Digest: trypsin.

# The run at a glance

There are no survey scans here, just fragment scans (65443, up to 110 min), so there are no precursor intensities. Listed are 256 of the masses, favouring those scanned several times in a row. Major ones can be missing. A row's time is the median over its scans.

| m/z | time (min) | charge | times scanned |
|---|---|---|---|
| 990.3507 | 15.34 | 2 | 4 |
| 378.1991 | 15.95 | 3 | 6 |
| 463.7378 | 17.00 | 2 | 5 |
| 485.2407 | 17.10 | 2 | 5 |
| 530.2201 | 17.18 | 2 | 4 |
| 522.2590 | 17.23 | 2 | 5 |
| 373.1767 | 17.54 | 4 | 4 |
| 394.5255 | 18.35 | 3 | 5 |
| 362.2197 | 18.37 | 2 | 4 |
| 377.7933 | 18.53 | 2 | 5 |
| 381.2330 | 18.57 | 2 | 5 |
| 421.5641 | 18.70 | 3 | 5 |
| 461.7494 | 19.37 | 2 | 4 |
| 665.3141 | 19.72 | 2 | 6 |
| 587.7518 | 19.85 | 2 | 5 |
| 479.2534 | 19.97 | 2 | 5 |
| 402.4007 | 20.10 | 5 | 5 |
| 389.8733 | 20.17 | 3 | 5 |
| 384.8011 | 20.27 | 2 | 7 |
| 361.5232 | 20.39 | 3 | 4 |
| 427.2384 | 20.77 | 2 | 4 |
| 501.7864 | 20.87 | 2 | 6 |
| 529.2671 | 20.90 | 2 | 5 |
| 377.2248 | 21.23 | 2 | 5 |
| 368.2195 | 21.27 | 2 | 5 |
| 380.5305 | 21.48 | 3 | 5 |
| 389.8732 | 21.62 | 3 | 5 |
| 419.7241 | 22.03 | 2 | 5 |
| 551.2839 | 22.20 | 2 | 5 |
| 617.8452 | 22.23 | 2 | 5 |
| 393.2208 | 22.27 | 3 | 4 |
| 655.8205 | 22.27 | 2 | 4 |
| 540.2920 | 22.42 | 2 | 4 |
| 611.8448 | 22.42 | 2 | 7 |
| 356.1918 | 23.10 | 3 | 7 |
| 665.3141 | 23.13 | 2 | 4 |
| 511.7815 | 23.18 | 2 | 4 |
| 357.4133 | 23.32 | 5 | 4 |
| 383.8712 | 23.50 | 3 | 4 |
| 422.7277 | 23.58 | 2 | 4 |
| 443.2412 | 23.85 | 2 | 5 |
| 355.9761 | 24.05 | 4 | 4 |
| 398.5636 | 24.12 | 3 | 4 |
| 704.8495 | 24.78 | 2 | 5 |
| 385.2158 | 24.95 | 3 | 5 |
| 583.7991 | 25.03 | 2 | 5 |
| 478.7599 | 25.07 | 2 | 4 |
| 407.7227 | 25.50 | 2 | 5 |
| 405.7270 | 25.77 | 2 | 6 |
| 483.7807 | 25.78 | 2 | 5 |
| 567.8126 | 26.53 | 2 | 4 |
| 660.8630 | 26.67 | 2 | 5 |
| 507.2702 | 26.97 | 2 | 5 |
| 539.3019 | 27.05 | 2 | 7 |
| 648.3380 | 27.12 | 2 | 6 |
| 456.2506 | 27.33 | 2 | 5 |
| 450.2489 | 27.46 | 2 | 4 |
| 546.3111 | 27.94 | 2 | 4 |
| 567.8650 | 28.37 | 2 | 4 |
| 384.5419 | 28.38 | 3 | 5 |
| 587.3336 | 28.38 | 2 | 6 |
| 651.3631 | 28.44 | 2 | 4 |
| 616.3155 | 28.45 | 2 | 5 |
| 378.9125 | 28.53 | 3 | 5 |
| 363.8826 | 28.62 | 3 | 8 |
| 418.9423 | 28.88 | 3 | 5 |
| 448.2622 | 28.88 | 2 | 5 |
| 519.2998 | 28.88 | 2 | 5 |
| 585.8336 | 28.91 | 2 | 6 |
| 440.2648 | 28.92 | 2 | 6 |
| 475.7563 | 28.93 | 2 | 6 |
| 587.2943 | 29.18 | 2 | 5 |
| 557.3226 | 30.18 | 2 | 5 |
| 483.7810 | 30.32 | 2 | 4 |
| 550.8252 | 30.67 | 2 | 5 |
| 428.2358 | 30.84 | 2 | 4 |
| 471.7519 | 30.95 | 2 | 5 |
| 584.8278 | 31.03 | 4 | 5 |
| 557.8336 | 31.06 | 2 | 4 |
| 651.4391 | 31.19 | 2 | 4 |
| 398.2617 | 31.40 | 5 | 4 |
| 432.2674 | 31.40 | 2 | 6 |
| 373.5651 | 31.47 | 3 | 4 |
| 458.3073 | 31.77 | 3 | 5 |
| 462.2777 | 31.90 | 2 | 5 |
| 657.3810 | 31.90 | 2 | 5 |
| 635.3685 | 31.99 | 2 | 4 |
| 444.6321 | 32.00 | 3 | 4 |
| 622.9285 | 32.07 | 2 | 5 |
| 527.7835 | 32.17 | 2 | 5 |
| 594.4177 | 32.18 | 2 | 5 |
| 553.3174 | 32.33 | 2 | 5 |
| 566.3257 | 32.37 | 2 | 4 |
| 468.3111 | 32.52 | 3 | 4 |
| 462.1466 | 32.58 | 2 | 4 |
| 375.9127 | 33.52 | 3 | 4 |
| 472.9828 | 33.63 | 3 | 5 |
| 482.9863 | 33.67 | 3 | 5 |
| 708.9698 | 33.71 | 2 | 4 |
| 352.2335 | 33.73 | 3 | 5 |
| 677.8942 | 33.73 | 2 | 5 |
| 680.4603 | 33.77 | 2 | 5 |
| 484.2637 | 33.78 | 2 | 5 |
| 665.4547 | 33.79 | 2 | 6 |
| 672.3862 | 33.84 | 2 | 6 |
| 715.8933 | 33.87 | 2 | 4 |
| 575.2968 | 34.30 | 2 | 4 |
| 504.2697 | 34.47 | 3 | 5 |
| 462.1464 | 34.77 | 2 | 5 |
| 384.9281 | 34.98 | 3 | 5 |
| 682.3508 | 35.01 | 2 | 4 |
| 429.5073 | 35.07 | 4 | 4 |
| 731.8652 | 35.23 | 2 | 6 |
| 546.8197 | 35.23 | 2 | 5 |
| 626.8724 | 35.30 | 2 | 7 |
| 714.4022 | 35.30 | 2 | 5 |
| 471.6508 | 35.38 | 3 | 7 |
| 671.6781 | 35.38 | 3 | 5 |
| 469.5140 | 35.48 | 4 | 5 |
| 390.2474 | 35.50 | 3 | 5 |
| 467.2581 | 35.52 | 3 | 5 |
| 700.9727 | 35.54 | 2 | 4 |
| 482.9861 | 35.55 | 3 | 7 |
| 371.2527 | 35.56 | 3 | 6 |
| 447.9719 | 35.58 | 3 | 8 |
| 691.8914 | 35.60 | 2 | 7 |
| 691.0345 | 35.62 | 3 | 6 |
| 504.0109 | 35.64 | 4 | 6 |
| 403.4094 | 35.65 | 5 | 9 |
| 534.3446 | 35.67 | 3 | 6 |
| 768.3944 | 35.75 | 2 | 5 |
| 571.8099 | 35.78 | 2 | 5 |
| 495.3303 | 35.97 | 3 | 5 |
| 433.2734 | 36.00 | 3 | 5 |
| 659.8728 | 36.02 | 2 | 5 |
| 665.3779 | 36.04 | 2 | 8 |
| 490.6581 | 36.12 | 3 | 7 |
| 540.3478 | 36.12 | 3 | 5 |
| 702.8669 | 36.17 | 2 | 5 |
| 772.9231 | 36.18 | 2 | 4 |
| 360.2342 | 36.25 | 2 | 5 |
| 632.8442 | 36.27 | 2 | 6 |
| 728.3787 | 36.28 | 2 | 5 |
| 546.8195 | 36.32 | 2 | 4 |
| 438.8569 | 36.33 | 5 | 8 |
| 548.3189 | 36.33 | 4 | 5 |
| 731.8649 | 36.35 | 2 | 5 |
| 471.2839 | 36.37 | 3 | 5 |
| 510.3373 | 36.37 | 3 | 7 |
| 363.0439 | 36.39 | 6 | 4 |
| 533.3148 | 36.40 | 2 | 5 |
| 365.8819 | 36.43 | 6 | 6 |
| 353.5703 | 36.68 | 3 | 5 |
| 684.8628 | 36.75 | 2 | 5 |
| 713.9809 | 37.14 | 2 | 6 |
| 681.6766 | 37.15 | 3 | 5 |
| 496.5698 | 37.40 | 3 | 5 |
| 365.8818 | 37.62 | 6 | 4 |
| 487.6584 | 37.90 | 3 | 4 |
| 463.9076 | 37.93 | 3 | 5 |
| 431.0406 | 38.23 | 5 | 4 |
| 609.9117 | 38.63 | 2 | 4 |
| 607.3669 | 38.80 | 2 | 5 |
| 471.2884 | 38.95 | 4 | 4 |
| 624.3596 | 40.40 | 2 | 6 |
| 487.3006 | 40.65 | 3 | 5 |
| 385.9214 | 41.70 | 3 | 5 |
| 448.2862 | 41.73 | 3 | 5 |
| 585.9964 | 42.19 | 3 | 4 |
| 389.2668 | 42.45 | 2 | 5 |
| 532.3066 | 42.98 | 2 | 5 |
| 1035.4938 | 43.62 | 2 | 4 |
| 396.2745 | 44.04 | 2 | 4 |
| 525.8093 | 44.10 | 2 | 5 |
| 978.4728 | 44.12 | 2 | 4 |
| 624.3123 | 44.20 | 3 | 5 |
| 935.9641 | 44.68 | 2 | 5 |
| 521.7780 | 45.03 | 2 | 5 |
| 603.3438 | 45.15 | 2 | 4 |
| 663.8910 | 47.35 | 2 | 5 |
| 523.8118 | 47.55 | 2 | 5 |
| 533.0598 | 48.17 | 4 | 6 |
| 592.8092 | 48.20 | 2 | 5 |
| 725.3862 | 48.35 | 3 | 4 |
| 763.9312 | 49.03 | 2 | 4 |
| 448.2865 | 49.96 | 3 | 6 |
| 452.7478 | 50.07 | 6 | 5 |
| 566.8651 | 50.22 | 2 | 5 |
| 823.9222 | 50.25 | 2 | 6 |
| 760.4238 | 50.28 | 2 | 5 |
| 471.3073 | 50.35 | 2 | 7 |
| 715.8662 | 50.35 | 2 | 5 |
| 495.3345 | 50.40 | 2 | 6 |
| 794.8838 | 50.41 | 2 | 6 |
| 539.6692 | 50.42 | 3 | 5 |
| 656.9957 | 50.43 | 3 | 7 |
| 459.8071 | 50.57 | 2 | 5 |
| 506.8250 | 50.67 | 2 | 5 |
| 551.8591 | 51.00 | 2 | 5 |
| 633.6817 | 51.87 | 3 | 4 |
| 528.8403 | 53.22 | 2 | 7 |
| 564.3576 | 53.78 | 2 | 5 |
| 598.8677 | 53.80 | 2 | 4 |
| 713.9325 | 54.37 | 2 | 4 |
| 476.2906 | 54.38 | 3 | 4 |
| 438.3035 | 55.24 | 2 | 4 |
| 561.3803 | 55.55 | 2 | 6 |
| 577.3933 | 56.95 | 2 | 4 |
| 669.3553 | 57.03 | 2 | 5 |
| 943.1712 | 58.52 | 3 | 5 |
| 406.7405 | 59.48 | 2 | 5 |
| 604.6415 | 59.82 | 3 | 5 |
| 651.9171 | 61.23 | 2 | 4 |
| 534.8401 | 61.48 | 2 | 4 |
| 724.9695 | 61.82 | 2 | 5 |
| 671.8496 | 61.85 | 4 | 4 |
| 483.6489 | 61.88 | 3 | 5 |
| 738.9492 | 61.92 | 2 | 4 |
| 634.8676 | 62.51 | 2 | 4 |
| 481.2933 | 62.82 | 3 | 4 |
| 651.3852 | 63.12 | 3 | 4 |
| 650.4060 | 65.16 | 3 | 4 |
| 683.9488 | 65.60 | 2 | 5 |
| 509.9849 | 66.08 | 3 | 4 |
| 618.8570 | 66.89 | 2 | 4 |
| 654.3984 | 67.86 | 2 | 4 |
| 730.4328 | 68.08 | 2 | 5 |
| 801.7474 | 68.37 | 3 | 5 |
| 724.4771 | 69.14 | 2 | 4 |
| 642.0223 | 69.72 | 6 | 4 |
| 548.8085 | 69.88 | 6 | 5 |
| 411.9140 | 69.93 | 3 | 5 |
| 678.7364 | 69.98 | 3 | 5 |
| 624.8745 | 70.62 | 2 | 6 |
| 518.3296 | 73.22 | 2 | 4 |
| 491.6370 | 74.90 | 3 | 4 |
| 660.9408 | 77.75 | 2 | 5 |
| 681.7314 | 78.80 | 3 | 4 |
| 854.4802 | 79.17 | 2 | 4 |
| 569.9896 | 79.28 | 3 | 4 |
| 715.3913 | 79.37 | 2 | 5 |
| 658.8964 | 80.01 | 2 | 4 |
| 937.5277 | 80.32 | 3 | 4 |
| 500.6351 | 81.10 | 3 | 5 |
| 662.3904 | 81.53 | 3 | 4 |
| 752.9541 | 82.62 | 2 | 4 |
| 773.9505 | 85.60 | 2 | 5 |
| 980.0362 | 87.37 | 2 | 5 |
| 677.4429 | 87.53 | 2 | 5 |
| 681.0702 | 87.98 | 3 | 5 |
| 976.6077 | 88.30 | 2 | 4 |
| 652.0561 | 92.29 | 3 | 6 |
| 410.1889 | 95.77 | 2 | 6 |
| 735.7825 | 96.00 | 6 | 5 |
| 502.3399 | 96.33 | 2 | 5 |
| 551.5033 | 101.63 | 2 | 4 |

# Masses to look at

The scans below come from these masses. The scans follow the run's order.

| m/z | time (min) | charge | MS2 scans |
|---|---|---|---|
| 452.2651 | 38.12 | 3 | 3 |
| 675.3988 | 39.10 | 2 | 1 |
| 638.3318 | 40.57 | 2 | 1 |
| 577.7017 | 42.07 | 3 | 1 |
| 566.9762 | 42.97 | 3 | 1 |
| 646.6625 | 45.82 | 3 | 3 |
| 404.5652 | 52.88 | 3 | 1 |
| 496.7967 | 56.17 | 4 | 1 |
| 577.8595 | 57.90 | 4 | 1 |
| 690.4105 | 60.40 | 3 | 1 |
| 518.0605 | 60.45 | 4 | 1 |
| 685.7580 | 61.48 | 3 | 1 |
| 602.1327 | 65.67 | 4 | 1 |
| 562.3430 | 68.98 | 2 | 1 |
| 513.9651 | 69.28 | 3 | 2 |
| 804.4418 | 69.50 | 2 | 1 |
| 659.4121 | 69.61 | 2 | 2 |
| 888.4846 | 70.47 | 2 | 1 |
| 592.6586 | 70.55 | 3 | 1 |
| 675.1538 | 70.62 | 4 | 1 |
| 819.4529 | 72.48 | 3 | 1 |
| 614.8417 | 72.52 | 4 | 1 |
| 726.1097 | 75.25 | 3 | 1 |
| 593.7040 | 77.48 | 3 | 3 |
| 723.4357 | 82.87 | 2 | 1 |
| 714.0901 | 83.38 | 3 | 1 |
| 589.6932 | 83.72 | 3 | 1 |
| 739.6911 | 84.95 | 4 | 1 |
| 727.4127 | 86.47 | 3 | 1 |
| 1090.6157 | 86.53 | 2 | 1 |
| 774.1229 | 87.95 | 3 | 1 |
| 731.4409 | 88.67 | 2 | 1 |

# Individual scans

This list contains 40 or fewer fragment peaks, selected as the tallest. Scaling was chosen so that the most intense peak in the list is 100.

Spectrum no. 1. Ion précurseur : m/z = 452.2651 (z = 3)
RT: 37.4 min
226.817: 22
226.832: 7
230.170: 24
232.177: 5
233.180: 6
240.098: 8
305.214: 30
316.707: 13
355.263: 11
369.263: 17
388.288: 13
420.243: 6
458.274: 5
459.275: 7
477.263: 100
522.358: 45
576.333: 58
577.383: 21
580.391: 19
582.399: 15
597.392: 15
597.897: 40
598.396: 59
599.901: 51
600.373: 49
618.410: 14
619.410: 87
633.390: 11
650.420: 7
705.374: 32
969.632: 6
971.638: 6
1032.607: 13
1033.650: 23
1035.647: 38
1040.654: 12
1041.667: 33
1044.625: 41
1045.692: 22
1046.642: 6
Ion assignments: 522.36: y2, 650.42: y3, 477.26: b2, 576.33: b3, 705.37: b4, 633.39: y3-NH3, 305.21: tag ion
Top candidate: [TMTpro]-GDVEQAK[TMTpro] (0.90)

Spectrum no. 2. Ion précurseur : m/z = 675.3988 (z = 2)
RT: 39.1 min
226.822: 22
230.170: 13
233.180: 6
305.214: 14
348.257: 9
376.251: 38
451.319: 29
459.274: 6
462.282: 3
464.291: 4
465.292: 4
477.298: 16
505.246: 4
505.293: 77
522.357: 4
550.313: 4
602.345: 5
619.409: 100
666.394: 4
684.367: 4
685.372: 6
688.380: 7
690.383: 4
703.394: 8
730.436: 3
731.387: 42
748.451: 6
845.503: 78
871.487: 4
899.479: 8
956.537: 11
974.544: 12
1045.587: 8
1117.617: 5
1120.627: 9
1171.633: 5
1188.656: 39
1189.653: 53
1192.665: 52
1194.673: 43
Ion assignments: 451.32: y1, 522.36: y2, 619.41: y3, 748.45: y4, 845.50: y5, 974.54: y6, 376.25: b1, 505.29: b2, 602.35: b3, 731.39: b4, 899.48: b6, 730.44: y4-H2O, 956.54: y6-H2O, 348.26: a1, 477.30: a2, 703.39: a4, 871.49: a6, 666.39: parent-H2O^2, 305.21: tag ion
Top candidate: [TMTpro]-AEPQ[Deamidated]PAK[TMTpro] (0.99)

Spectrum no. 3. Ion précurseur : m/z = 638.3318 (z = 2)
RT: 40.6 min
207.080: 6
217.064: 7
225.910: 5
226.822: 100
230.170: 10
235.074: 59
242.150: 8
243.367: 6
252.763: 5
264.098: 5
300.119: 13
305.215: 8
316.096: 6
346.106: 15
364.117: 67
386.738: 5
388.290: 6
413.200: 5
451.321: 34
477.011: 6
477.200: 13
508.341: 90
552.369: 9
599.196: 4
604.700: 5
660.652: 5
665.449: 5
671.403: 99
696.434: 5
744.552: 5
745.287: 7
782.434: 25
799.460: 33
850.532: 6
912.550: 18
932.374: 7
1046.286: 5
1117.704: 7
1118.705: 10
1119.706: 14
Ion assignments: 451.32: y1, 508.34: y2, 671.40: y3, 799.46: y4, 912.55: y5, 235.07: b2, 364.12: b3, 477.20: b4, 782.43: y4-NH3, 217.06: b2-H2O, 300.12: b3-CH4SO, 346.11: b3-H2O, 413.20: b4-CH4SO, 207.08: a2, 242.15: int LQ, 305.22: tag ion
Top candidate: M[Oxidation]SELQYGK[TMTpro] (0.99)

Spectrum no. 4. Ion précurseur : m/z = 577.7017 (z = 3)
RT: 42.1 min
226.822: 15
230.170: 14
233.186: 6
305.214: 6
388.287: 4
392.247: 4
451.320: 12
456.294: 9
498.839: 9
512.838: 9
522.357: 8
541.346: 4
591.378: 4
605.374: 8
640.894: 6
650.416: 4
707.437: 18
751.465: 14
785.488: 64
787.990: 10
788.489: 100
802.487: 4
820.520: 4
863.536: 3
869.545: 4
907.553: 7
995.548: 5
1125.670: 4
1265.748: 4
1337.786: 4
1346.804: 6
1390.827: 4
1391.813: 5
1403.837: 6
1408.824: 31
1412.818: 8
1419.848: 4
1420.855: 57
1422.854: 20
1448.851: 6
Ion assignments: 451.32: y1, 522.36: y2, 650.42: y3, 707.44: y4, 820.52: y5, 907.55: y6, 392.25: b1, 456.29: b3^2, 512.84: b4^2, 541.35: b5^2, 605.37: b6^2, 640.89: b7^2, 305.21: tag ion
Top candidate: [TMTpro]-SK[TMTpro]SIGQAK[TMTpro] (0.99)

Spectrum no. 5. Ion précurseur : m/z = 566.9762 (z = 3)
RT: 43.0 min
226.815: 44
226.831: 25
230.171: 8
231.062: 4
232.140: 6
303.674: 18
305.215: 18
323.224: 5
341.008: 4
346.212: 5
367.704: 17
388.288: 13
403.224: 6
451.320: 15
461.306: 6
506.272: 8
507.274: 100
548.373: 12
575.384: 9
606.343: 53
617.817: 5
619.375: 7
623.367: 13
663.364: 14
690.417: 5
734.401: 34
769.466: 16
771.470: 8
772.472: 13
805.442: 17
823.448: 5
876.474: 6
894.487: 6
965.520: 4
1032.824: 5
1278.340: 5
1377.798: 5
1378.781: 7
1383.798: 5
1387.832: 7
Ion assignments: 823.45: y5, 894.49: y6, 965.52: y7, 507.27: b2, 606.34: b3, 734.40: b4, 805.44: b5, 876.47: b6, 403.22: y5-H2O^2, 231.06: int DD, 575.38: int AAK[TMTpro], 619.38: int AK[TMTpro]D, 663.36: int K[TMTpro]DD, 305.22: tag ion
Top candidate: [TMTpro]-SDVQAAK[TMTpro]DDAA (0.99)

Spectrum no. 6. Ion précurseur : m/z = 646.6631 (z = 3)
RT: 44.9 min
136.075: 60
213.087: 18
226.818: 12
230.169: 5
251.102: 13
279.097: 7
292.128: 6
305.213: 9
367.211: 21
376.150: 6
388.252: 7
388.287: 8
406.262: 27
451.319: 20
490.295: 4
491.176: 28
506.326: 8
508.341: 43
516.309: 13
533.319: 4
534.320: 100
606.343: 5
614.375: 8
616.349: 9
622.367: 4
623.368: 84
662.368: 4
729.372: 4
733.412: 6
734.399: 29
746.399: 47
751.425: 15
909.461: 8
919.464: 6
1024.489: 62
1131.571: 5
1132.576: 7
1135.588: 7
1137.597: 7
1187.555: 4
Ion assignments: 451.32: y1, 508.34: y2, 623.37: y3, 751.43: y4, 406.26: b1, 534.32: b2, 746.40: b4, 909.46: b5, 1024.49: b6, 1187.56: b7, 606.34: y3-NH3, 733.41: y4-H2O, 734.40: y4-NH3, 367.21: y4-H2O^2, 516.31: b2-H2O, 729.37: b4-NH3, 506.33: a2, 213.09: int PD, 251.10: int DY-CO, 279.10: int DY, 292.13: int YQ, 376.15: int PDY, 491.18: int PDYD, 136.08: imm(Y), 305.21: tag ion
Top candidate: [TMTpro]-TQPDYDYQDGK[TMTpro] (0.99)

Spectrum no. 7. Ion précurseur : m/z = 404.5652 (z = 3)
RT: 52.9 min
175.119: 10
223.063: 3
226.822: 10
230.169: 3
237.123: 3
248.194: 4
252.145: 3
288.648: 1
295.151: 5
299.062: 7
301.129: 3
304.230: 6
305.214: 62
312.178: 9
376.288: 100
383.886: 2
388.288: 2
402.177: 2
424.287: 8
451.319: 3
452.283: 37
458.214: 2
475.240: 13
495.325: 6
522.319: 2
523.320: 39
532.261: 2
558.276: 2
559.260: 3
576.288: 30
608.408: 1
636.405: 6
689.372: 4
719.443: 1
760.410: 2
Ion assignments: 175.12: y1, 312.18: y2, 475.24: y3, 576.29: y4, 288.65: y4^2, 689.37: y5, 760.41: y6, 452.28: b1, 523.32: b2, 636.41: b3, 295.15: y2-NH3, 458.21: y3-NH3, 558.28: y4-H2O, 559.26: y4-NH3, 719.44: b4-H2O, 424.29: a1, 495.33: a2, 608.41: a3, 301.13: int YH, 402.18: int TYH, 305.21: tag ion
Top candidate: [TMTpro]-FAITYHR (0.99)

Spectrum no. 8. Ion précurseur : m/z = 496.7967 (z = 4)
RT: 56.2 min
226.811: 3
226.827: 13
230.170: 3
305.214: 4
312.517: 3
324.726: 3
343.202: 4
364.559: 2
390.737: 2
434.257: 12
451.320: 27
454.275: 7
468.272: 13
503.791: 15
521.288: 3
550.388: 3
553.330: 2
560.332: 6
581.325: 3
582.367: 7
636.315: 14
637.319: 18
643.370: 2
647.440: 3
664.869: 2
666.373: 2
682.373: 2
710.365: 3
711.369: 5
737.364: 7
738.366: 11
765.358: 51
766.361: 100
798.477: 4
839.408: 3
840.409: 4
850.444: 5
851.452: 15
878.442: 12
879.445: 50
Ion assignments: 451.32: y1, 343.20: b4^2, 798.48: b5, 468.27: b6^2, 312.52: b6^3, 503.79: b7^2, 560.33: b8^2, 390.74: b5-H2O^2, 643.37: b10-H2O^2, 305.21: tag ion
Top candidate: [TMTpro]-AHATIHALPSVMK[TMTpro] (0.99)

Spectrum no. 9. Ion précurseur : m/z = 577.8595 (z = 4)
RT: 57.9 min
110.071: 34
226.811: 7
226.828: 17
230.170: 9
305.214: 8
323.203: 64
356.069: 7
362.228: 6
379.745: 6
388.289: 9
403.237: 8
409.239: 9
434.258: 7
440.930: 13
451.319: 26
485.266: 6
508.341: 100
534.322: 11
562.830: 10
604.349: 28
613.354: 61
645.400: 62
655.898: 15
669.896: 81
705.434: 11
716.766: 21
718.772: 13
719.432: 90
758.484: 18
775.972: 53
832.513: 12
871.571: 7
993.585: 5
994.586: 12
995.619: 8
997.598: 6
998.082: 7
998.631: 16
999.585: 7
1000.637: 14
Ion assignments: 451.32: y1, 508.34: y2, 645.40: y3, 323.20: y3^2, 758.48: y4, 379.75: y4^2, 871.57: y5, 434.26: b1, 534.32: b4^2, 562.83: b5^2, 613.35: b6^2, 669.90: b7^2, 719.43: b8^2, 775.97: b9^2, 832.51: b10^2, 604.35: b6-H2O^2, 110.07: imm(H), 305.21: tag ion
Top candidate: [TMTpro]-ESNK[TMTpro]GTIVLLHGK[TMTpro] (0.99)

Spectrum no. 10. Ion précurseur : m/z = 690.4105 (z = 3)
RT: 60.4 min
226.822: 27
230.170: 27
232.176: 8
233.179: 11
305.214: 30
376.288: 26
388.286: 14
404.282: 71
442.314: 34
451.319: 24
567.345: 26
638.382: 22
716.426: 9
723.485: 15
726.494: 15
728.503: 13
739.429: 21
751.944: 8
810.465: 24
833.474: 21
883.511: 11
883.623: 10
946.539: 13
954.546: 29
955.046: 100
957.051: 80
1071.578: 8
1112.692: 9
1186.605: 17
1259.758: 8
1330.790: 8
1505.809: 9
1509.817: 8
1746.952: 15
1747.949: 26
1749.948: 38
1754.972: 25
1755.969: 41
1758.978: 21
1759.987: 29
Ion assignments: 451.32: y1, 883.62: y2, 442.31: y2^2, 1112.69: y4, 1259.76: y5, 1330.79: y6, 716.43: y7^2, 751.94: y8^2, 833.47: y9^2, 404.28: b1, 567.35: b2, 638.38: b3, 739.43: b4, 810.47: b5, 1071.58: b7, 1186.61: b8, 376.29: a1, 305.21: tag ion
Top candidate: [TMTpro]-VYATAFNDK[TMTpro]K[TMTpro] (0.99)

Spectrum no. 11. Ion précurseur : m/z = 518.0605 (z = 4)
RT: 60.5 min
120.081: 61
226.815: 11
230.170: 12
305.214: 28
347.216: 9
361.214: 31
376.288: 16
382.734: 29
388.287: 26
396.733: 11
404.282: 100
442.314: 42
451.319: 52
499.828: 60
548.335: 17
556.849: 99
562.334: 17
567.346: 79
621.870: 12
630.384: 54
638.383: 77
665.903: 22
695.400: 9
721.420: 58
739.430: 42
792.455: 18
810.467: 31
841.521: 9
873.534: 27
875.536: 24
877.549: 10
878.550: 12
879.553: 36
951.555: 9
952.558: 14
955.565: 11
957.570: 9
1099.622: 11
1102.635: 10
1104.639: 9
Same neutral mass as scan 10, in a different charge state and at about the same time. Recurring here: scan 10's b1, b2, b3, b4, b5, y1 and y2^2.
Ion assignments: 451.32: y1, 442.31: y2^2, 499.83: y3^2, 556.85: y4^2, 630.38: y5^2, 665.90: y6^2, 404.28: b1, 567.35: b2, 638.38: b3, 739.43: b4, 810.47: b5, 548.34: y4-NH3^2, 621.87: y5-NH3^2, 721.42: b4-H2O, 792.46: b5-H2O, 376.29: a1, 120.08: imm(F), 305.21: tag ion
Top candidate: [TMTpro]-VYATAFNDK[TMTpro]K[TMTpro] (0.99)

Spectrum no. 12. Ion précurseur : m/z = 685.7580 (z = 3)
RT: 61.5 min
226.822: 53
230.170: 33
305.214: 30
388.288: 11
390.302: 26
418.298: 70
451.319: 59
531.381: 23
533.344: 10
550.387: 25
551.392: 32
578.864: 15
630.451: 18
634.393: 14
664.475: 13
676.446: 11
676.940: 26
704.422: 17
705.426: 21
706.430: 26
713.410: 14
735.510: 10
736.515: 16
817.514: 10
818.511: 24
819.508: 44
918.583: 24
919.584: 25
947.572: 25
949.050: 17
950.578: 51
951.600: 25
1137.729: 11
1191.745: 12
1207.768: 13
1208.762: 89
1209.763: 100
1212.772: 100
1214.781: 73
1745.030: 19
Ion assignments: 451.32: y1, 578.86: y5^2, 713.41: y8^2, 418.30: b1, 531.38: b2, 630.45: b3, 390.30: a1, 305.21: tag ion
Top candidate: [TMTpro]-ILVGPDASK[TMTpro]DK[TMTpro] (0.98)

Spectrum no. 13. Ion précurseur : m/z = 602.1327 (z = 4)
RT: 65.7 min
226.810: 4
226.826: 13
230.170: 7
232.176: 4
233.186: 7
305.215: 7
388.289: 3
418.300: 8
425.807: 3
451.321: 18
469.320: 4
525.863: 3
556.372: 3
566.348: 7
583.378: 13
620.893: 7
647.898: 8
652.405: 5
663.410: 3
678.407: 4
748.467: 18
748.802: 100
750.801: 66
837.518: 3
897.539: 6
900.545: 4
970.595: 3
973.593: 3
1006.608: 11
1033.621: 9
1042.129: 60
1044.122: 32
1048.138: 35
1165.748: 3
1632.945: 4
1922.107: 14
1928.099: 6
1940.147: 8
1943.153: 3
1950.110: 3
Ion assignments: 451.32: y1, 566.35: y2, 556.37: y4^2, 620.89: y5^2, 678.41: y6^2, 663.41: y9^3, 418.30: b1, 425.81: b2^2, 469.32: b3^2, 525.86: b4^2, 1165.75: b5, 583.38: b5^2, 647.90: b6^2, 652.41: b9^3, 305.22: tag ion
Top candidate: [TMTpro]-LK[TMTpro]SLDEIK[TMTpro]DK[TMTpro] (0.99)

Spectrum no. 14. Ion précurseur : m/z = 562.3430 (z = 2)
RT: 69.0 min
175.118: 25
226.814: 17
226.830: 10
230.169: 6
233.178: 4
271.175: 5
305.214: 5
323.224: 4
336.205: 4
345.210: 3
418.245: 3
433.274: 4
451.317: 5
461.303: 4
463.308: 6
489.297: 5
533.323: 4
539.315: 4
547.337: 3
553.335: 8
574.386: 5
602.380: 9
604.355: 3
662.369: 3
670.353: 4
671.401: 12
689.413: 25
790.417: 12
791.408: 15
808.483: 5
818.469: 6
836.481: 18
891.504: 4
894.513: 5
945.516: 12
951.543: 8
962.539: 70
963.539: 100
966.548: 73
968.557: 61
Ion assignments: 175.12: y1, 489.30: b2, 602.38: b3, 689.41: b4, 836.48: b5, 271.18: y2-NH3, 418.25: y3-NH3, 671.40: b4-H2O, 818.47: b5-H2O, 461.30: a2, 574.39: a3, 808.48: a5, 553.34: parent-H2O^2, 305.21: tag ion
Top candidate: [TMTpro]-PSLSFIR (0.98)

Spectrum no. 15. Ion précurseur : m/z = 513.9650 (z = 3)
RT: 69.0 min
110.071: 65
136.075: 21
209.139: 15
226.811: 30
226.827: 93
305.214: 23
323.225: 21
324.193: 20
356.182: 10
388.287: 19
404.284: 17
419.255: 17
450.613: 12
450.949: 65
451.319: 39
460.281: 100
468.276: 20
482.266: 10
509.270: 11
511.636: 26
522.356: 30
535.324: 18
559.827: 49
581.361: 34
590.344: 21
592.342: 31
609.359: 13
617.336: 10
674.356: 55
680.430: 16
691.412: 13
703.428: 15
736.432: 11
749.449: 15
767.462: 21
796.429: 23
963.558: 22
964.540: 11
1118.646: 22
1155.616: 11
Ion assignments: 617.34: y6, 674.36: y7, 468.28: b1, 581.36: b2, 680.43: b3, 767.46: b4, 749.45: b4-H2O, 136.08: imm(Y), 305.21: tag ion
Top candidate: [TMTpro]-YLVSVGGALNSR (0.95)

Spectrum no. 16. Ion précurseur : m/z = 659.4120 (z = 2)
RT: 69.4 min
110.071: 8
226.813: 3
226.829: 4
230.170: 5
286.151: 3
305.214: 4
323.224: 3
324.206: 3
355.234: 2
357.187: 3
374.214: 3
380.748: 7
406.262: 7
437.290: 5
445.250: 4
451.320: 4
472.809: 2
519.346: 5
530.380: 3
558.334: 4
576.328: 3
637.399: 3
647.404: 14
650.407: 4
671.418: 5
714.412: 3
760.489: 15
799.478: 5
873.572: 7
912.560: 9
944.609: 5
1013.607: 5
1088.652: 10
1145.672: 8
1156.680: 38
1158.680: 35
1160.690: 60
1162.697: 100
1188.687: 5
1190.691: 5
Ion assignments: 374.21: y4, 445.25: y5, 558.33: y6, 671.42: y7, 799.48: y8, 912.56: y9, 406.26: b1, 519.35: b2, 647.40: b3, 760.49: b4, 873.57: b5, 944.61: b6, 286.15: y3-NH3, 357.19: y4-NH3, 650.41: parent-H2O^2, 355.23: int LQL, 305.21: tag ion
Top candidate: [TMTpro]-TLQLLAAGAR (0.99)

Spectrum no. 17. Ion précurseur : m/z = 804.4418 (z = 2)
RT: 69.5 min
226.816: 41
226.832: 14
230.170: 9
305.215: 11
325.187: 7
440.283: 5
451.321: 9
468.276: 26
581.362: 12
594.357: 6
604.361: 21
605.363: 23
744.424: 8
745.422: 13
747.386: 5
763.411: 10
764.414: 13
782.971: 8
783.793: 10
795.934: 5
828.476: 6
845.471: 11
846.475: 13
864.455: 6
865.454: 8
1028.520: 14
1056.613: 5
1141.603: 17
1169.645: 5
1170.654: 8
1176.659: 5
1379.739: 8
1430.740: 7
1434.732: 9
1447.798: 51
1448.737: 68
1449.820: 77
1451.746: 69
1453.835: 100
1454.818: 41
Ion assignments: 763.41: y6, 864.46: y7, 468.28: b1, 581.36: b2, 744.42: b3, 845.47: b4, 1169.65: b7, 440.28: a1, 305.22: tag ion
Top candidate: [TMTpro]-YLYTPINYTR (0.90)

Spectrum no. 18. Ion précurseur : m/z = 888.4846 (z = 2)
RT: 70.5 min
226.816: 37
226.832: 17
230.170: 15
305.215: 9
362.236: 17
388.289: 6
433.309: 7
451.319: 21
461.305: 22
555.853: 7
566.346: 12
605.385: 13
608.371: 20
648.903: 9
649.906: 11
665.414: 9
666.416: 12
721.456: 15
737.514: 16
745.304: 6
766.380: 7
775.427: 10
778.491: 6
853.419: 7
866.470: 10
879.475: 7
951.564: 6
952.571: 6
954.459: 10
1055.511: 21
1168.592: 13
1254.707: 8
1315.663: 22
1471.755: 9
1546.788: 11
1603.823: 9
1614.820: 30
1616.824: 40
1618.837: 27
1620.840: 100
Ion assignments: 766.38: y7, 853.42: y8, 954.46: y9, 1055.51: y10, 1168.59: y11, 1315.66: y12, 362.24: b1, 461.31: b2, 608.37: b3, 721.46: b4, 433.31: a2, 879.48: parent-H2O^2, 305.22: tag ion
Top candidate: [TMTpro]-GVFITTSGFTSQAR (0.99)

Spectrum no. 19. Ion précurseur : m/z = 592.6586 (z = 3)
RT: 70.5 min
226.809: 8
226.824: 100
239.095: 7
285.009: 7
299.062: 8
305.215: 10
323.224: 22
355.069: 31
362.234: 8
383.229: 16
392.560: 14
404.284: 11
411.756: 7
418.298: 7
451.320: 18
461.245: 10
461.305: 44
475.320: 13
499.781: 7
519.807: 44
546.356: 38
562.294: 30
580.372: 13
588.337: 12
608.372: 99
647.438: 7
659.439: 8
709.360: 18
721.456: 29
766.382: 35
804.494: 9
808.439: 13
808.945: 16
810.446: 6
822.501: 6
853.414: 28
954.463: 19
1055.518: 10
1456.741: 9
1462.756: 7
Same neutral mass as scan 18, at another charge and at about the same time. Shared peaks include that scan's b1, b2, b3, b4, y7, y8, y9 and y10.
Ion assignments: 461.25: y4, 562.29: y5, 709.36: y6, 766.38: y7, 853.41: y8, 954.46: y9, 1055.52: y10, 362.23: b1, 461.31: b2, 608.37: b3, 721.46: b4, 822.50: b5, 804.49: b5-H2O, 580.37: a3, 305.22: tag ion
Top candidate: [TMTpro]-GVFITTSGFTSQAR (0.99)

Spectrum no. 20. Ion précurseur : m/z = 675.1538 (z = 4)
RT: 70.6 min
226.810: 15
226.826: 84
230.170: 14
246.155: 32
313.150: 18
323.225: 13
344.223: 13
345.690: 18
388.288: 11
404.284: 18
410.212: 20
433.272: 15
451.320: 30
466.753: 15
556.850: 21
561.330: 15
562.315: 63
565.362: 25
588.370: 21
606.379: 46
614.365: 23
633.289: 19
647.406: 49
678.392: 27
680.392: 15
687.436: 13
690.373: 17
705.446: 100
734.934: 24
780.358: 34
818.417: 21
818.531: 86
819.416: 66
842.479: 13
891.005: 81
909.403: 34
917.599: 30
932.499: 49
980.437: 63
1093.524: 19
Ion assignments: 451.32: y1, 565.36: y2, 680.39: y3, 556.85: y4^2, 614.37: y5^2, 678.39: y6^2, 734.93: y7^2, 842.48: y9^2, 891.01: y10^2, 404.28: b1, 606.38: b3, 705.45: b4, 818.53: b5, 917.60: b6, 588.37: b3-H2O, 687.44: b4-H2O, 313.15: int PSQ
Top candidate: [TMTpro]-VTTVLVPSQLQDK[TMTpro]N[Deamidated]NK[TMTpro] (0.95)

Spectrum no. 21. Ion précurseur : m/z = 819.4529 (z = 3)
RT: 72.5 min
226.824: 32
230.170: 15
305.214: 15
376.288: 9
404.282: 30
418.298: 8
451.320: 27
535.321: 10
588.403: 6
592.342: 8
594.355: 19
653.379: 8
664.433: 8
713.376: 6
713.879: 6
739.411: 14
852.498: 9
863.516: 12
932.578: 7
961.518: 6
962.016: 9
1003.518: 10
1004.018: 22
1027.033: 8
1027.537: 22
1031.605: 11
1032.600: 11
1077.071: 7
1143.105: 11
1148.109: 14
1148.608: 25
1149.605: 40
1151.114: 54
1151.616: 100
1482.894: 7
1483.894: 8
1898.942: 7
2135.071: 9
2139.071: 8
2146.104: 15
Ion assignments: 451.32: y1, 653.38: y3, 863.52: y5, 1031.61: y7, 594.36: y8^2, 961.52: y16^2, 1027.03: y17^2, 404.28: b1, 535.32: b2, 592.34: b3, 739.41: b4, 852.50: b5, 713.38: b11^2, 1003.52: b17^2, 376.29: a1, 305.21: tag ion, 713.88: b11^2 13C, 962.02: y16^2 13C, 1004.02: b17^2 13C, 1032.60: y7 13C
Top candidate: [TMTpro]-VMGFIGGTSDRPAPISDK[TMTpro] (0.99)

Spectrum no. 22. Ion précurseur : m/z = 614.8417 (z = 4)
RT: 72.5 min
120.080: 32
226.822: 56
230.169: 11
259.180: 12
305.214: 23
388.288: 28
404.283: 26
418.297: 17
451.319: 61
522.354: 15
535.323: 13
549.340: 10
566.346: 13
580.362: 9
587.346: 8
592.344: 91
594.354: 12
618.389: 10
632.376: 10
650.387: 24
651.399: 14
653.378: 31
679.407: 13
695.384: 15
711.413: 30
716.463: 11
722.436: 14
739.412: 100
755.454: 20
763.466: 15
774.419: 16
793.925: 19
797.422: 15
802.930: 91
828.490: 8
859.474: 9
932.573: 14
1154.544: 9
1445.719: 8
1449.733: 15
Same neutral mass as scan 21, at another charge and at about the same time. Shared peaks include scan 21's b1, b2, b3, b4, y1, y3 and y8^2.
Ion assignments: 451.32: y1, 566.35: y2, 653.38: y3, 594.35: y8^2, 695.38: y10^2, 774.42: y12^2, 802.93: y13^2, 859.47: y14^2, 404.28: b1, 535.32: b2, 592.34: b3, 739.41: b4, 797.42: b13^2, 793.93: y13-H2O^2, 711.41: a4, 120.08: imm(F), 305.21: tag ion
Top candidate: [TMTpro]-VMGFIGGTSDRPAPISDK[TMTpro] (0.99)

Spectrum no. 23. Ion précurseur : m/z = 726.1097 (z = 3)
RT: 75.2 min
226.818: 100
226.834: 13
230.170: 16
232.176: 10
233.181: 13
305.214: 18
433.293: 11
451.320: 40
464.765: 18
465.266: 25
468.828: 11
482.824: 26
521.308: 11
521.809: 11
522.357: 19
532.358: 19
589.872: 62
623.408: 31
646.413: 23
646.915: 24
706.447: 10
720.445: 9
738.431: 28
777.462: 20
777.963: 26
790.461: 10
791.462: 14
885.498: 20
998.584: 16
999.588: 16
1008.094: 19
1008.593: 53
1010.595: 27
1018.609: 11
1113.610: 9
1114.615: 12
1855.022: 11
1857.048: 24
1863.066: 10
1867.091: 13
Ion assignments: 451.32: y1, 522.36: y2, 623.41: y3, 738.43: y4, 885.50: y5, 998.58: y6, 1113.61: y7, 433.29: b2^2, 482.82: b3^2, 532.36: b4^2, 589.87: b5^2, 646.41: b6^2, 777.46: b8^2, 305.21: tag ion, 646.92: b6^2 13C, 777.96: b8^2 13C, 999.59: y6 13C, 1114.62: y7 13C
Top candidate: [TMTpro]-QK[TMTpro]VVDLFDTAK[TMTpro] (0.99)

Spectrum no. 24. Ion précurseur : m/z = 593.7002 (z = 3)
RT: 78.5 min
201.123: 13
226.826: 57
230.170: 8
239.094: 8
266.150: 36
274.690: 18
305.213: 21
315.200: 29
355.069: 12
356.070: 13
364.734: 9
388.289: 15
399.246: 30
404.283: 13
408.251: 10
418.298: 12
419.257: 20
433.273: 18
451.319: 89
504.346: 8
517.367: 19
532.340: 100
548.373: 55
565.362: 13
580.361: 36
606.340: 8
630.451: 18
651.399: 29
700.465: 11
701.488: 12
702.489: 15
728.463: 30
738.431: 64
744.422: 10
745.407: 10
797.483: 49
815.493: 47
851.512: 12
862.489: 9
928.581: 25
Ion assignments: 451.32: y1, 580.36: y2, 651.40: y3, 738.43: y4, 851.51: y5, 419.26: b1, 532.34: b2, 728.46: b4, 815.49: b5, 928.58: b6, 797.48: b5-H2O, 504.35: a2, 700.47: a4, 201.12: int SL, 305.21: tag ion
Top candidate: [TMTpro]-NLPVSLISAEK[TMTpro] (0.99)

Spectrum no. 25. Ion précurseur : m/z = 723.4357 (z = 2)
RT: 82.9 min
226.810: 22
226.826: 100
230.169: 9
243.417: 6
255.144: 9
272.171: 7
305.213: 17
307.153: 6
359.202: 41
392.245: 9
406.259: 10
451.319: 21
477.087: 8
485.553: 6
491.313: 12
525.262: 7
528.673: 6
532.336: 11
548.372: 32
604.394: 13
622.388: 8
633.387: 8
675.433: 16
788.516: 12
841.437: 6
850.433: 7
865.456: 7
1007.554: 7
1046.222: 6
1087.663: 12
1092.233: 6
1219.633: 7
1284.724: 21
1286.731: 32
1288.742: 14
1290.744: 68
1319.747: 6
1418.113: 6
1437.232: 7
Ion assignments: 272.17: y2, 359.20: y3, 392.25: b1, 491.31: b2, 604.39: b3, 675.43: b4, 788.52: b5, 1087.66: b8, 255.14: y2-NH3, 305.21: tag ion
Top candidate: [TMTpro]-SVIALLADSPR (0.99)

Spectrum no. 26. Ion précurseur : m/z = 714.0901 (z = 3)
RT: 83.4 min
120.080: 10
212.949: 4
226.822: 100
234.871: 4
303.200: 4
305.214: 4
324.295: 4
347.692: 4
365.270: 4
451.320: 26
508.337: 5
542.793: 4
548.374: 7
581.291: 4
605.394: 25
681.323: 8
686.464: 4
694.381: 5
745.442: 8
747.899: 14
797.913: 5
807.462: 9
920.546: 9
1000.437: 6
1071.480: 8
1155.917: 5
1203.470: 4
Ion assignments: 451.32: y1, 508.34: y2, 605.39: y3, 303.20: y3^2, 581.29: b2, 694.38: b3, 807.46: b4, 920.55: b5, 305.21: tag ion
Top candidate: [TMTpro]-M[Oxidation]ELLLLSNSTLPGK[TMTpro] (0.99)

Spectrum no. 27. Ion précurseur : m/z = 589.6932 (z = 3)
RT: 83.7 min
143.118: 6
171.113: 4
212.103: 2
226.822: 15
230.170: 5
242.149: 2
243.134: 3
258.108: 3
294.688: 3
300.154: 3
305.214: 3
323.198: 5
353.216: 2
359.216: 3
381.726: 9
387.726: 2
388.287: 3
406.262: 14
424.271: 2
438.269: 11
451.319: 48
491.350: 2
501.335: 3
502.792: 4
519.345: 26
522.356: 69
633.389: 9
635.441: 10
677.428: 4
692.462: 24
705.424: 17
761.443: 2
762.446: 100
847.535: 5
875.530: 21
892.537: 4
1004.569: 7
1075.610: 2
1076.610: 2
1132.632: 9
Ion assignments: 451.32: y1, 522.36: y2, 635.44: y3, 692.46: y4, 892.54: y6, 406.26: b1, 519.35: b2, 705.42: b3, 762.45: b4, 875.53: b5, 1004.57: b6, 1075.61: b7, 1132.63: b8, 501.34: b2-H2O, 491.35: a2, 677.43: a3, 847.54: a5, 143.12: int GI-CO, 171.11: int GI, 242.15: int AGL, 243.13: int IE, 258.11: int EAG, 300.15: int GIE, 305.21: tag ion, 1076.61: b7 13C
Top candidate: [TMTpro]-TIWGIEAGLAK[TMTpro] (0.99)

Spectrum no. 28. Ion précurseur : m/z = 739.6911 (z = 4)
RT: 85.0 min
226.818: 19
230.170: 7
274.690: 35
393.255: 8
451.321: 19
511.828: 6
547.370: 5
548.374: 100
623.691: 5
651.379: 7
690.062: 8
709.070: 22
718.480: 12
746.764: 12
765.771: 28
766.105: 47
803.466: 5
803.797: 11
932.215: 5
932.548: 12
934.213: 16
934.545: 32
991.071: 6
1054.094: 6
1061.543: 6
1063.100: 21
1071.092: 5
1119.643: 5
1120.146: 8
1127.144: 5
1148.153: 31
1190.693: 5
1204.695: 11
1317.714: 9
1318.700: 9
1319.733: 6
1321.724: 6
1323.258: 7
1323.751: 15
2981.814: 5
Ion assignments: 451.32: y1, 548.37: y2, 274.69: y2^2, 718.48: y4, 511.83: b4^2, 991.07: b12^2, 690.06: b13^3, 1063.10: b14^2, 709.07: b14^3, 1119.64: b15^2, 746.76: b15^3, 1148.15: b16^2, 765.77: b16^3, 1204.70: b17^2, 803.47: b17^3, 1054.09: b14-H2O^2, 766.11: b16^3 13C, 803.80: b17^3 13C, 1120.15: b15^2 13C
Top candidate: [TMTpro]-K[TMTpro]AVDNALRDFELSGIGLPK[TMTpro] (0.99)

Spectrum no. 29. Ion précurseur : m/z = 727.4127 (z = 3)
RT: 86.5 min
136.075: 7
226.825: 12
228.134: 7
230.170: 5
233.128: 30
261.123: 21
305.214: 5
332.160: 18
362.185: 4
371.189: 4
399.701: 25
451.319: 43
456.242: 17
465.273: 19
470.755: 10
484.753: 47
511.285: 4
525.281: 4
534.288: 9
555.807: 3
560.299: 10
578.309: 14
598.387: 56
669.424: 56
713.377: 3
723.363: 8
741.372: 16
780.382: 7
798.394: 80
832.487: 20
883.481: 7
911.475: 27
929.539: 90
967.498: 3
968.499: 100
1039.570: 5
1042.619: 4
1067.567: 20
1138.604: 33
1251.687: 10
Ion assignments: 451.32: y1, 598.39: y2, 669.42: y3, 832.49: y4, 929.54: y5, 465.27: y5^2, 1042.62: y6, 578.31: b3, 741.37: b4, 798.39: b5, 911.48: b6, 968.50: b7, 1067.57: b8, 1138.60: b9, 1251.69: b10, 560.30: b3-H2O, 723.36: b4-H2O, 780.38: b5-H2O, 713.38: a4, 883.48: a6, 1039.57: a8, 228.13: int GLG, 233.13: int PY-CO, 261.12: int PY, 332.16: int PYA, 136.08: imm(Y), 305.21: tag ion
Top candidate: [TMTpro]-EGSYGLGVALPYAFK[TMTpro] (0.99)

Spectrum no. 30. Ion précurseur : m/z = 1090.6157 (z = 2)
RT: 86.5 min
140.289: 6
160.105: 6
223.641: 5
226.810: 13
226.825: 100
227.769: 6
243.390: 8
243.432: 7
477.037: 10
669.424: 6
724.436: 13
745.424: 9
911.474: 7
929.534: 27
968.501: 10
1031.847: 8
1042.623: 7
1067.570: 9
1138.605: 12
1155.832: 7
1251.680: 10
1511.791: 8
Same neutral mass as scan 29, in a different charge state and at about the same time. Shared peaks include that scan's b6, b7, b8, b9, b10, y3, y5 and y6.
Ion assignments: 669.42: y3, 929.53: y5, 1042.62: y6, 911.47: b6, 968.50: b7, 1067.57: b8, 1138.61: b9, 1251.68: b10, 1511.79: b12
Top candidate: [TMTpro]-EGSYGLGVALPYAFK[TMTpro] (0.90)

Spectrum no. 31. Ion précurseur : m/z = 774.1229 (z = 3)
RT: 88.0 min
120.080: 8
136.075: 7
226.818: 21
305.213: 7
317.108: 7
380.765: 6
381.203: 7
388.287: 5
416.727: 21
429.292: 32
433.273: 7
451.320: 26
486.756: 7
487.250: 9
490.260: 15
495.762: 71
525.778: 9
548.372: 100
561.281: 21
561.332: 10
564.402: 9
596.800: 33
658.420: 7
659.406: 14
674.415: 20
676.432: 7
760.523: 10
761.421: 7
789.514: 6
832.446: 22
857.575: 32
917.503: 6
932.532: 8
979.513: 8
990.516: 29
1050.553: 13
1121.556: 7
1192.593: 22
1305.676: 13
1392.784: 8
Ion assignments: 451.32: y1, 548.37: y2, 676.43: y3, 789.51: y4, 433.27: b1, 561.33: b2, 674.42: b3, 990.52: b6, 1121.56: b7, 1192.59: b8, 1305.68: b9, 658.42: y3-H2O, 659.41: y3-NH3, 317.11: int SND, 305.21: tag ion
Top candidate: [TMTpro]-QQLSNDMALILLQPK[TMTpro] (0.99)
Probable co-eluting peptide: [TMTpro]-NQVDAFALTSLPPVIK[TMTpro], charge 3, m/z 774.46; its peaks: 564.40: y2, 760.52: y4, 832.45: b5, 857.58: y5, 979.51: b6, 1050.55: b7

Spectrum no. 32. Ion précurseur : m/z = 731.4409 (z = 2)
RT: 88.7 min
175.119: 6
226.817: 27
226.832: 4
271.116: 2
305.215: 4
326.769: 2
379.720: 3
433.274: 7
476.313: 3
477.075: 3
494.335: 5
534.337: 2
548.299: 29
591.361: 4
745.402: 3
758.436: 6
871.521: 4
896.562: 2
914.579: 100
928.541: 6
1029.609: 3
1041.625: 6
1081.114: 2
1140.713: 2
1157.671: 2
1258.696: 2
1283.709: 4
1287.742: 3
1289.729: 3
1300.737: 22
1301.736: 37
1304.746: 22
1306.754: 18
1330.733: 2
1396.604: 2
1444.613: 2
Ion assignments: 175.12: y1, 534.34: y4, 591.36: y5, 914.58: y8, 1029.61: y9, 433.27: b1, 548.30: b2, 758.44: b4, 871.52: b5, 928.54: b6, 1041.63: b7, 494.34: int PLLGL, 305.22: tag ion
Top candidate: [TMTpro]-QDPLLGLVFR (0.99)

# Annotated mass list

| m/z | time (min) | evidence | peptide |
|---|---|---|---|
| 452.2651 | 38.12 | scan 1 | [TMTpro]-GDVEQAK[TMTpro] |
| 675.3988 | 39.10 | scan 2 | [TMTpro]-AEPQ[Deamidated]PAK[TMTpro] |
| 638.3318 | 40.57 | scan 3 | M[Oxidation]SELQYGK[TMTpro] |
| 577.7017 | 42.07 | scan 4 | [TMTpro]-SK[TMTpro]SIGQAK[TMTpro] |
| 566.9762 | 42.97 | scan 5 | [TMTpro]-SDVQAAK[TMTpro]DDAA |
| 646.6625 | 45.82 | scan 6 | [TMTpro]-TQPDYDYQDGK[TMTpro] |
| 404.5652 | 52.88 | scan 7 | [TMTpro]-FAITYHR |
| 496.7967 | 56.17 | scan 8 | [TMTpro]-AHATIHALPSVMK[TMTpro] |
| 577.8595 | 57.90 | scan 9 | [TMTpro]-ESNK[TMTpro]GTIVLLHGK[TMTpro] |
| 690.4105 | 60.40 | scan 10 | [TMTpro]-VYATAFNDK[TMTpro]K[TMTpro] |
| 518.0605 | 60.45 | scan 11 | [TMTpro]-VYATAFNDK[TMTpro]K[TMTpro] |
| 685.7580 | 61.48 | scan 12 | [TMTpro]-ILVGPDASK[TMTpro]DK[TMTpro] |
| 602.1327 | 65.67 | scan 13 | [TMTpro]-LK[TMTpro]SLDEIK[TMTpro]DK[TMTpro] |
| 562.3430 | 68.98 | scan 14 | [TMTpro]-PSLSFIR |
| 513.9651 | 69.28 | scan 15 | [TMTpro]-YLVSVGGALNSR |
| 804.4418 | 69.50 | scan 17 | [TMTpro]-YLYTPINYTR |
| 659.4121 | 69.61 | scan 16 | [TMTpro]-TLQLLAAGAR |
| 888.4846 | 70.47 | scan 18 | [TMTpro]-GVFITTSGFTSQAR |
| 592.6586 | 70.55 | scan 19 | [TMTpro]-GVFITTSGFTSQAR |
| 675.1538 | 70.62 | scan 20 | [TMTpro]-VTTVLVPSQLQDK[TMTpro]N[Deamidated]NK[TMTpro] |
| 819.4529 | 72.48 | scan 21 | [TMTpro]-VMGFIGGTSDRPAPISDK[TMTpro] |
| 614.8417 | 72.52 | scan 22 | [TMTpro]-VMGFIGGTSDRPAPISDK[TMTpro] |
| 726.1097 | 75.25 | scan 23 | [TMTpro]-QK[TMTpro]VVDLFDTAK[TMTpro] |
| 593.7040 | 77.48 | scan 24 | [TMTpro]-NLPVSLISAEK[TMTpro] |
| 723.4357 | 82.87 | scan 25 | [TMTpro]-SVIALLADSPR |
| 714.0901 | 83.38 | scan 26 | [TMTpro]-M[Oxidation]ELLLLSNSTLPGK[TMTpro] |
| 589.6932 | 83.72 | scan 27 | [TMTpro]-TIWGIEAGLAK[TMTpro] |
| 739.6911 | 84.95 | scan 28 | [TMTpro]-K[TMTpro]AVDNALRDFELSGIGLPK[TMTpro] |
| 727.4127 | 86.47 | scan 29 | [TMTpro]-EGSYGLGVALPYAFK[TMTpro] |
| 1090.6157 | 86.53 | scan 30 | [TMTpro]-EGSYGLGVALPYAFK[TMTpro] |
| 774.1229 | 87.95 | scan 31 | [TMTpro]-QQLSNDMALILLQPK[TMTpro] |
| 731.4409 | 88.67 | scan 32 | [TMTpro]-QDPLLGLVFR |